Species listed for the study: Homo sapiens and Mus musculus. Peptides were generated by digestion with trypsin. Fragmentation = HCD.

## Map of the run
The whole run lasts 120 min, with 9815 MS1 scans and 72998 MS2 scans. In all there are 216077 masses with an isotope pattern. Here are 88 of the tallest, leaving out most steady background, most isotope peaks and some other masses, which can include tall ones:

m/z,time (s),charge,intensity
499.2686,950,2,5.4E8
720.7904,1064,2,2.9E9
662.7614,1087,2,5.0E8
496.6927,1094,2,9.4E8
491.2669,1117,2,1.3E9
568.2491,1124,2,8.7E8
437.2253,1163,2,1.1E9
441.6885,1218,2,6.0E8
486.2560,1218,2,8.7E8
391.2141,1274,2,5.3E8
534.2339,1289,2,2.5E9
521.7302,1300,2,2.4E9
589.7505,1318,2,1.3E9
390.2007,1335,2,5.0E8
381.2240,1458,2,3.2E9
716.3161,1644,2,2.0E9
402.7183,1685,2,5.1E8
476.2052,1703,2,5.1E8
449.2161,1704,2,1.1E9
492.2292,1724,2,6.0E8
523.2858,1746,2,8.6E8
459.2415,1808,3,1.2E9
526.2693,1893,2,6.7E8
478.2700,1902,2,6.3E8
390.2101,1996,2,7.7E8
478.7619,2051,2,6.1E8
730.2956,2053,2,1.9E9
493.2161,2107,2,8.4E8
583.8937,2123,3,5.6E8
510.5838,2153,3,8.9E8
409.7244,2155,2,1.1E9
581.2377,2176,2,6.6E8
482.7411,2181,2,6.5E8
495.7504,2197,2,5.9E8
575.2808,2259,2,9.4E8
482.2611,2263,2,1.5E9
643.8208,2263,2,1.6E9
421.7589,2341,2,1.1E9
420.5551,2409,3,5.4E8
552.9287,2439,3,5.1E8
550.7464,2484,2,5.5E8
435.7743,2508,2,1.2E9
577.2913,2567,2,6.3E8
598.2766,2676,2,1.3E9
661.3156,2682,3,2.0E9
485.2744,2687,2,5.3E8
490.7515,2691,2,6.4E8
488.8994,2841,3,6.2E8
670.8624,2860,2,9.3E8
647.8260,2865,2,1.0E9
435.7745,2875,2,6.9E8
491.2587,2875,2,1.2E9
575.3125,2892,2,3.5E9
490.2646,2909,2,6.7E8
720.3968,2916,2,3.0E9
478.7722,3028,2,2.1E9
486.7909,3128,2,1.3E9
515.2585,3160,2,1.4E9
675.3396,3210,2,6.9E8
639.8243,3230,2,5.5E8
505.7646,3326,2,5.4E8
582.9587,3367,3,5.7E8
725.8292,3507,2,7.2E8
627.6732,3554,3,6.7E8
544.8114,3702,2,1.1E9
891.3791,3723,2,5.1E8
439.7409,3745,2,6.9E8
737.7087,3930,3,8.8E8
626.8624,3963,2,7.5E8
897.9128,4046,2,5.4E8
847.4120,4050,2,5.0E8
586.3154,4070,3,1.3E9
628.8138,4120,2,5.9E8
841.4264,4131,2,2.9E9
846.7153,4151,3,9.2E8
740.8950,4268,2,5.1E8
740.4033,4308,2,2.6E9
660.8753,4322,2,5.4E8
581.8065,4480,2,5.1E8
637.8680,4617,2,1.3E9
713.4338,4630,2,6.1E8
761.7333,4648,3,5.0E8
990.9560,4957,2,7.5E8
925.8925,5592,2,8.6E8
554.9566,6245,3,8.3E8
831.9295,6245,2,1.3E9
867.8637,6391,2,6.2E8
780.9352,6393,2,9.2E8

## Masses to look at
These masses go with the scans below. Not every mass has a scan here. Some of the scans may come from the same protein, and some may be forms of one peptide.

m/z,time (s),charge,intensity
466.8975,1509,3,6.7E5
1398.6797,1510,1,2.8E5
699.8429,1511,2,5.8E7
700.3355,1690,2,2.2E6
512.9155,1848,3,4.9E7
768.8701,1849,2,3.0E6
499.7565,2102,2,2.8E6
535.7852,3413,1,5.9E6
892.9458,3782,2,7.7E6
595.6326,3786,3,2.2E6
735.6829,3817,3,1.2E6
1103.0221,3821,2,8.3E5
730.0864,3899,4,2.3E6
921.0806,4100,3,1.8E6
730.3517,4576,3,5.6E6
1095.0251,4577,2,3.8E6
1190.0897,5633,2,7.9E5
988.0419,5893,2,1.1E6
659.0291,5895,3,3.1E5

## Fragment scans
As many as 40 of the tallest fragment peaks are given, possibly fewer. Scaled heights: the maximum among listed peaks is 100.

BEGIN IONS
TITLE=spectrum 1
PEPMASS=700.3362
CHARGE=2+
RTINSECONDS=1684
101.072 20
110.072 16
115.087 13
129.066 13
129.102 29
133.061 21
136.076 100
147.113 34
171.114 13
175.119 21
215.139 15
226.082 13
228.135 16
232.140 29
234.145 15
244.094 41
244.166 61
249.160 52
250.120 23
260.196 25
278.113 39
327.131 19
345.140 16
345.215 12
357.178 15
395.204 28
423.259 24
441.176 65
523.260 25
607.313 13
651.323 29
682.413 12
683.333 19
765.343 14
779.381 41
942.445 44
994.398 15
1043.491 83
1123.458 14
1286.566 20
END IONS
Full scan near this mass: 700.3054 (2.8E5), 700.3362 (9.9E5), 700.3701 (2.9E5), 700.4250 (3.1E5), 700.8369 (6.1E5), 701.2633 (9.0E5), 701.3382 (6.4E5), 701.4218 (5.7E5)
Match: IN(+0.98)QTYQQQYGR, 0.65; else INQ(+0.98)TYQQQYGR, 0.35
Same sequence; the site is what is uncertain.
Protein: Annexin A4 (Anxa4, P97429, Mus musculus)
Peak labels for the first candidate: imm(Q) at 101.072, imm(Y) at 136.076, y(1)+ at 175.119, y(2)+ at 232.140, internal-N(+0.98)QT-H2O at 327.131, internal-N(+0.98)QT at 345.140, b(3)+ at 357.178, y(3)+ at 395.204, y(4)+ at 523.260, y(5)+ at 651.323, y(6)+ at 779.381, y(7)+ at 942.445, y(8)+ at 1043.491, y(10)+ at 1286.566

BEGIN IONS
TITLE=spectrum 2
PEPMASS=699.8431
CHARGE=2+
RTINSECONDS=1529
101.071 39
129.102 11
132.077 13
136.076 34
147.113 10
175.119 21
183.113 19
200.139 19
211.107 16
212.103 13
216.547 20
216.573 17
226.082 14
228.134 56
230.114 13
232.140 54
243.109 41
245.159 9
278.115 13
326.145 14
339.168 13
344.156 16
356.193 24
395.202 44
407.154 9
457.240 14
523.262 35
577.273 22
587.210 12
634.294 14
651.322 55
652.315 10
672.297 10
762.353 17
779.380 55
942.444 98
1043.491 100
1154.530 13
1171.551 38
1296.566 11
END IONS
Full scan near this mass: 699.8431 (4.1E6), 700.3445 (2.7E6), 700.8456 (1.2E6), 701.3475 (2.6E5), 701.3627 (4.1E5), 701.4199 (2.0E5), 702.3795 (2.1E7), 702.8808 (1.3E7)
Match: INQTYQQQYGR, 0.99
Protein: Annexin A4 (Anxa4, P97429, Mus musculus)
Peak labels: imm(Q) at 101.071, imm(Y) at 136.076, y(1)+ at 175.119, a(2)+ at 200.139, b(2)-NH3+ at 211.107, internal-QT-H2O at 212.103, b(2)+ at 228.134, internal-QT at 230.114, y(2)+ at 232.140, internal-NQ at 243.109, internal-NQT-H2O at 326.145, b(3)-NH3+ at 339.168, internal-NQT at 344.156, b(3)+ at 356.193, y(3)+ at 395.202, b(4)+ at 457.240, y(4)+ at 523.262, y(9)-H2O++ at 577.273, y(5)-NH3+ at 634.294, y(5)+ at 651.322, y(6)-NH3+ at 762.353, y(6)+ at 779.380, y(7)+ at 942.444, y(8)+ at 1043.491, y(9)-NH3+ at 1154.530, y(9)+ at 1171.551

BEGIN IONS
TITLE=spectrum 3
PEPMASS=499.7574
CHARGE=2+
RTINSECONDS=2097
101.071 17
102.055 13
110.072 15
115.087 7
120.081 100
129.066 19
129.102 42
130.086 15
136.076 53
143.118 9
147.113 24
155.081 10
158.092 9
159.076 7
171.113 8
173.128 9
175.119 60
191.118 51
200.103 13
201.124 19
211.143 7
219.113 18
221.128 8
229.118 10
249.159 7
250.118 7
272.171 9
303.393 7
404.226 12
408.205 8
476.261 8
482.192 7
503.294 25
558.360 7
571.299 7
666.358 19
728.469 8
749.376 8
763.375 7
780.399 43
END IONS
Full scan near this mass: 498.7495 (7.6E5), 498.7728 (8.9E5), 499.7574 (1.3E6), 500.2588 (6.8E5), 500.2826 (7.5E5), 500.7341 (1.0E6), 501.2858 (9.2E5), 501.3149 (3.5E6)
Match: AFNYVQTR, 0.99
Protein: Prolactin-inducible protein homolog (Pip, P02816, Mus musculus)
Peak labels: imm(Q) at 101.071, imm(F) at 120.081, imm(Y) at 136.076, y(1)-NH3+ at 158.092, y(1)+ at 175.119, a(2)+ at 191.118, b(2)+ at 219.113, y(3)+ at 404.226, y(4)+ at 503.294, y(5)+ at 666.358, y(6)-NH3+ at 763.375, y(6)+ at 780.399

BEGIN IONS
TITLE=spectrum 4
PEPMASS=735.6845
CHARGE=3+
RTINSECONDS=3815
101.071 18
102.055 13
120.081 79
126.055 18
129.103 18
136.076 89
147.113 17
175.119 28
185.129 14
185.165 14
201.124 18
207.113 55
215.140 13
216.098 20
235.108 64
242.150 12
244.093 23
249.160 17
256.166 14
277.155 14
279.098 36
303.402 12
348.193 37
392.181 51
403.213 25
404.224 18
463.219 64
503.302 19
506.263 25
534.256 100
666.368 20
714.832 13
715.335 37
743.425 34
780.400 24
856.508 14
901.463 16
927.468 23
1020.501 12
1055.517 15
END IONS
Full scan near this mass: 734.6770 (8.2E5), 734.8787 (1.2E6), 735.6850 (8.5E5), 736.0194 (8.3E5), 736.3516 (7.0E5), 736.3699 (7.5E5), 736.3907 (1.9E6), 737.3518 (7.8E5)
Against scan 3, the neutral mass is about 1206.53 Da heavier. Recurring here: scan 3's y(1)+, y(3)+, y(4)+, y(5)+ and y(6)+.
Match: AYLVSNEPM(+15.99)EGAFNYVQTR, 0.99
Protein: Prolactin-inducible protein homolog (Pip, P02816, Mus musculus)
Peak labels: imm(Q) at 101.071, imm(E) at 102.055, imm(F) at 120.081, imm(Y) at 136.076, y(1)+ at 175.119, a(2)+ at 207.113, internal-NE-CO at 216.098, b(2)+ at 235.108, internal-NE at 244.093, internal-YL-CO at 249.160, internal-YL at 277.155, b(3)+ at 348.193, y(3)+ at 404.224, y(4)+ at 503.302, y(5)+ at 666.368, y(12)++ at 714.832, y(6)+ at 780.400, y(7)+ at 927.468, y(9)+ at 1055.517

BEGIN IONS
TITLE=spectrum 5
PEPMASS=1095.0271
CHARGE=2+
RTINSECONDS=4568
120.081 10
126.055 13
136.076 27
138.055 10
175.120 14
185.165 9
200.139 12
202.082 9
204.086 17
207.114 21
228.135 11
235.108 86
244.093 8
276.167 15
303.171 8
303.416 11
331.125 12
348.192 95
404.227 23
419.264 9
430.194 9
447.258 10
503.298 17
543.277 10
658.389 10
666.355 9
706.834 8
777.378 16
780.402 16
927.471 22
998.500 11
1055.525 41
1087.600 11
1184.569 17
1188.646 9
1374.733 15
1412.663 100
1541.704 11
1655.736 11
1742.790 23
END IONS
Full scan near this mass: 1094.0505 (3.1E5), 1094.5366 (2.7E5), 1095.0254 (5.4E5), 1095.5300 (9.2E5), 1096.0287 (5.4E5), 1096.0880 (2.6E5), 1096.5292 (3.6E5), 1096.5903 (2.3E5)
Against scan 4, this peptide measures about 15.99 Da lighter. The peaks in common include that scan's b(3)+, y(1)+, y(3)+, y(4)+, y(5)+, y(6)+, y(7)+ and y(9)+. Moved by the same mass, divided by the ion's charge: that scan's y(12)++ to 706.834.
Match: AYLVSNEPMEGAFNYVQTR, 0.99
Protein: Prolactin-inducible protein homolog (Pip, P02816, Mus musculus)
Peak labels: imm(F) at 120.081, imm(Y) at 136.076, y(1)+ at 175.120, internal-VQ-CO at 200.139, internal-SN at 202.082, a(2)+ at 207.114, internal-VQ at 228.135, b(2)+ at 235.108, internal-NE at 244.093, y(2)+ at 276.167, internal-SNE at 331.125, b(3)+ at 348.192, y(3)+ at 404.227, a(4)+ at 419.264, internal-VSNE at 430.194, b(4)+ at 447.258, y(4)+ at 503.298, y(5)+ at 666.355, y(12)++ at 706.834, b(7)+ at 777.378, y(6)+ at 780.402, y(7)+ at 927.471, y(8)+ at 998.500, y(9)+ at 1055.525, y(10)+ at 1184.569, y(12)+ at 1412.663, y(13)+ at 1541.704, y(14)+ at 1655.736, y(15)+ at 1742.790

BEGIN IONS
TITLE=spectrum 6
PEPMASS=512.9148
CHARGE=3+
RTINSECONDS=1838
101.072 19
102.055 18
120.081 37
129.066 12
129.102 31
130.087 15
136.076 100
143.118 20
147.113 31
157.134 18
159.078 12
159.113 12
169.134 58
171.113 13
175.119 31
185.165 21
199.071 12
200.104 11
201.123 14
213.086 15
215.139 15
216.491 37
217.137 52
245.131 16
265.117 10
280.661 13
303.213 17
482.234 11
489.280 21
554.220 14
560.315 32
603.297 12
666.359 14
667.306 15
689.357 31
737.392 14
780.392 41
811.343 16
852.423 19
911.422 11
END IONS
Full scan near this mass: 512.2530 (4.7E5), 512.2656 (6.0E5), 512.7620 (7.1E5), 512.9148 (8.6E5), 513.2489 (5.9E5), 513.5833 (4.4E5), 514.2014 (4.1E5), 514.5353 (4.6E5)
Match: QDAQELYEAGEKR, 0.98
Protein: Annexin A4 (Anxa4, P97429, Mus musculus)
Peak labels: a(1)+ at 101.072, imm(E) at 102.055, imm(Y) at 136.076, y(1)+ at 175.119, y(5)++ at 280.661, y(2)+ at 303.213, y(4)+ at 489.280, b(5)-H2O+ at 554.220, y(5)+ at 560.315, y(10)-NH3++ at 603.297, b(6)-H2O+ at 667.306, y(6)+ at 689.357, y(7)+ at 852.423

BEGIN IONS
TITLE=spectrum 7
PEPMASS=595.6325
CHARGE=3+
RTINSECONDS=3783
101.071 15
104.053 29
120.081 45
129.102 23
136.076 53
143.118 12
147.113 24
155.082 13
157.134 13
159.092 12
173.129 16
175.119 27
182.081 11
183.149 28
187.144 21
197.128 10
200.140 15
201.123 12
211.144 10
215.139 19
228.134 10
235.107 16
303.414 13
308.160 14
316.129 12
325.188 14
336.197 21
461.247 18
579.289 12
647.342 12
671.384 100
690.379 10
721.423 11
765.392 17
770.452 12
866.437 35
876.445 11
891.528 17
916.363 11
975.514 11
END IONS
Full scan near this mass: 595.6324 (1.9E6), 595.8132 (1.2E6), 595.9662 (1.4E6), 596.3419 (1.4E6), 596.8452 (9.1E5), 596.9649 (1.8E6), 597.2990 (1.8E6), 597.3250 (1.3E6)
Match: NIC(+57.02)PNDMAVVPITANR, 0.90
Protein: Prolactin-inducible protein homolog (Pip, P02816, Mus musculus)
Peak labels: imm(M) at 104.053, y(1)+ at 175.119, a(2)+ at 200.140, b(2)+ at 228.134, y(6)++ at 336.197, y(4)+ at 461.247, y(6)+ at 671.384, y(7)+ at 770.452, b(8)+ at 916.363

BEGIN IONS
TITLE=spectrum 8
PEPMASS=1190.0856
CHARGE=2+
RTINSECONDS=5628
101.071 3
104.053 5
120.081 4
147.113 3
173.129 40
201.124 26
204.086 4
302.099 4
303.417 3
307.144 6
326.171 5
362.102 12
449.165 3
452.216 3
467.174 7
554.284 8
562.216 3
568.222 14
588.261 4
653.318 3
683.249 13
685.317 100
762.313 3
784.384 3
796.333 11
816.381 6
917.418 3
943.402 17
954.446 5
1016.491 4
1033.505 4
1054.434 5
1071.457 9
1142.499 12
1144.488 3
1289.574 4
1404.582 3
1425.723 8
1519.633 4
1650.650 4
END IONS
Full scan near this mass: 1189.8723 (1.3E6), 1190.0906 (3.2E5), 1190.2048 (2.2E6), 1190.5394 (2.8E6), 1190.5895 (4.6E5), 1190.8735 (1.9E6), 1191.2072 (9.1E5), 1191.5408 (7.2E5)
Match: VN(+0.98)GEPLDLDPGQTLIYYVDEK, 0.55
Protein: Epithelial cell adhesion molecule (Epcam, Q99JW5, Mus musculus), if the peptide is right
Peak labels: imm(Q) at 101.071, y(1)+ at 147.113, y(5)+ at 653.318, y(6)+ at 816.381, b(9)+ at 954.446, y(12)+ at 1425.723

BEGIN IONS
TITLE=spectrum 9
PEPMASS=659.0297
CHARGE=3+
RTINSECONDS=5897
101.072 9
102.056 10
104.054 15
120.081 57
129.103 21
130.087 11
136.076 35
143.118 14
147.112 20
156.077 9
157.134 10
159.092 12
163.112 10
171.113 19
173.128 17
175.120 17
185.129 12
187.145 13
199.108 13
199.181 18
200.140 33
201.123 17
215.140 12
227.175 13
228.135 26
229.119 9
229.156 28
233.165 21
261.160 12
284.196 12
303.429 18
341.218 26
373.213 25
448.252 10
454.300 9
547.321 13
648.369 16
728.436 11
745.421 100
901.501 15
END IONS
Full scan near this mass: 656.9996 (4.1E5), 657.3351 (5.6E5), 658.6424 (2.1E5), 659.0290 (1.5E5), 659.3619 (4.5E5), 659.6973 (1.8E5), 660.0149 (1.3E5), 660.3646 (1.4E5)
Match: NLIIFLGDGMGVPTVTATR, 0.99
Protein: Intestinal-type alkaline phosphatase (Iap, P24822, Mus musculus)
Peak labels: imm(M) at 104.054, imm(F) at 120.081, internal-LG-CO at 143.118, internal-LG at 171.113, internal-TV-CO at 173.128, y(1)+ at 175.120, internal-PT at 199.108, internal-LI-CO at 199.181, a(2)+ at 200.140, internal-TV at 201.123, internal-LI at 227.175, b(2)+ at 228.135, internal-IF-CO at 233.165, internal-IF at 261.160, b(3)+ at 341.218, y(7)++ at 373.213, y(4)+ at 448.252, b(4)+ at 454.300, y(5)+ at 547.321, y(6)+ at 648.369, y(7)+ at 745.421

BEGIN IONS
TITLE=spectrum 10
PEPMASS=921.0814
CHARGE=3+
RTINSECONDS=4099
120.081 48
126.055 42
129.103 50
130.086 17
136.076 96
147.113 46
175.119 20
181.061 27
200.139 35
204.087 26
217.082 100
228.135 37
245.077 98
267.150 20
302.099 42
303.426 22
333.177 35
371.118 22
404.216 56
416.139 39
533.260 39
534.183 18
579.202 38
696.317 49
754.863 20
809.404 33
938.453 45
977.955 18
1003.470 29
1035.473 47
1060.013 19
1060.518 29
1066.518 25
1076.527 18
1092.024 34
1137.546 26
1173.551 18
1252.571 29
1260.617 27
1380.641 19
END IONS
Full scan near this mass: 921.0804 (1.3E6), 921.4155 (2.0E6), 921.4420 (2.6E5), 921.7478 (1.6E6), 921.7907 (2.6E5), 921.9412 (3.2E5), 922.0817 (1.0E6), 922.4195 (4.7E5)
Match: DEGNYLDDALM(+15.99)KQDAQELYEAGEK, 0.99
Protein: Annexin A4 (Anxa4, P97429, Mus musculus)
Peak labels: y(1)-H2O+ at 129.103, y(1)-NH3+ at 130.086, imm(Y) at 136.076, y(1)+ at 147.113, a(2)+ at 217.082, b(2)+ at 245.077, b(3)+ at 302.099, y(3)+ at 333.177, y(4)+ at 404.216, b(4)+ at 416.139, y(5)+ at 533.260, b(5)+ at 579.202, y(6)+ at 696.317, y(13)++ at 754.863, y(7)+ at 809.404, y(8)+ at 938.453, y(17)++ at 977.955, y(18)-CH4SO++ at 1003.470, y(18)++ at 1035.473, y(19)-CH4SO++ at 1060.013, y(19)-CH4SO++ 13C at 1060.518, y(9)+ at 1066.518, y(19)++ at 1092.024, y(10)+ at 1137.546, y(20)++ at 1173.551, y(11)+ at 1252.571, y(12)+ at 1380.641

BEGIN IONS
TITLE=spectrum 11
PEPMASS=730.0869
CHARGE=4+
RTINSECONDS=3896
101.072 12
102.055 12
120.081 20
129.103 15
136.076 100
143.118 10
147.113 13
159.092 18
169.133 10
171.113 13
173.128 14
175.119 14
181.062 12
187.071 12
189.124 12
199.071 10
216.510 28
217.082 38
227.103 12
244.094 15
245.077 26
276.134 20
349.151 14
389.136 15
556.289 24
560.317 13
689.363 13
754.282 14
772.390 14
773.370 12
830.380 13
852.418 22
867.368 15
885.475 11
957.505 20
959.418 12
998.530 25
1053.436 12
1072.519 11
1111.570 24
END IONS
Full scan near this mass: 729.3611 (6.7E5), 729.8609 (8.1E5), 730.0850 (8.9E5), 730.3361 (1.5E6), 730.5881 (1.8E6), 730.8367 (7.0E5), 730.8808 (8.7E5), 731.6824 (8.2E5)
Against scan 10, this peptide measures about 156.10 Da heavier. Recurring here: that scan's b(2)+. Moved by the same mass: that scan's y(4)+ to 560.317 (y(5)+ here), y(5)+ to 689.363 (y(6)+ here), y(6)+ to 852.418 (y(7)+ here).
Match: DEGNYLDDALM(+15.99)KQDAQELYEAGEKR, 0.60
Protein: Annexin A4 (Anxa4, P97429, Mus musculus), if the peptide is right
Peak labels: imm(Q) at 101.072, imm(E) at 102.055, imm(Y) at 136.076, y(1)+ at 175.119, a(2)+ at 217.082, b(2)+ at 245.077, y(5)+ at 560.317, y(6)+ at 689.363, y(7)+ at 852.418

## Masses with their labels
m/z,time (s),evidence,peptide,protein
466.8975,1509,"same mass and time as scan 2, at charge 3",INQTYQQQYGR,Anxa4
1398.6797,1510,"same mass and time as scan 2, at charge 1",INQTYQQQYGR,Anxa4
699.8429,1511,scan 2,INQTYQQQYGR,Anxa4
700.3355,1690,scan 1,IN(+0.98)QTYQQQYGR (site uncertain),Anxa4
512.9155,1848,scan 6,QDAQELYEAGEKR,Anxa4
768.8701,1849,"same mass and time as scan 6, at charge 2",QDAQELYEAGEKR,Anxa4
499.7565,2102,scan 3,AFNYVQTR,Pip
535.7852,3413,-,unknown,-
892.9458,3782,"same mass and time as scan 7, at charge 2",NIC(+57.02)PNDMAVVPITANR,Pip
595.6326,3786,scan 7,NIC(+57.02)PNDMAVVPITANR,Pip
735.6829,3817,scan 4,AYLVSNEPM(+15.99)EGAFNYVQTR,Pip
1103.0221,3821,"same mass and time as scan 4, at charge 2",AYLVSNEPM(+15.99)EGAFNYVQTR,Pip
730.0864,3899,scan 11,DEGNYLDDALM(+15.99)KQDAQELYEAGEKR (uncertain),"Anxa4, if the peptide is right"
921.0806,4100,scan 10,DEGNYLDDALM(+15.99)KQDAQELYEAGEK,Anxa4
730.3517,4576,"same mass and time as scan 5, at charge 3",AYLVSNEPMEGAFNYVQTR,Pip
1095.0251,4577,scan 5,AYLVSNEPMEGAFNYVQTR,Pip
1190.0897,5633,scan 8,VN(+0.98)GEPLDLDPGQTLIYYVDEK (uncertain),"Epcam, if the peptide is right"
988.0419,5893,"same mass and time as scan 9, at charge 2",NLIIFLGDGMGVPTVTATR,Iap
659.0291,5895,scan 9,NLIIFLGDGMGVPTVTATR,Iap

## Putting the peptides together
- Scans 1, 2, 6 and 10: 3 peptides of Annexin A4 (Anxa4, P97429, Mus musculus). These scans cover residues 124-134 and 161-185 of its 319 residues. Scan 11 may belong here too.
- Scans 3, 4, 5 and 7: 3 peptides of Prolactin-inducible protein homolog (Pip, P02816, Mus musculus). These scans cover residues 70-88 and 121-136 of its 146 residues.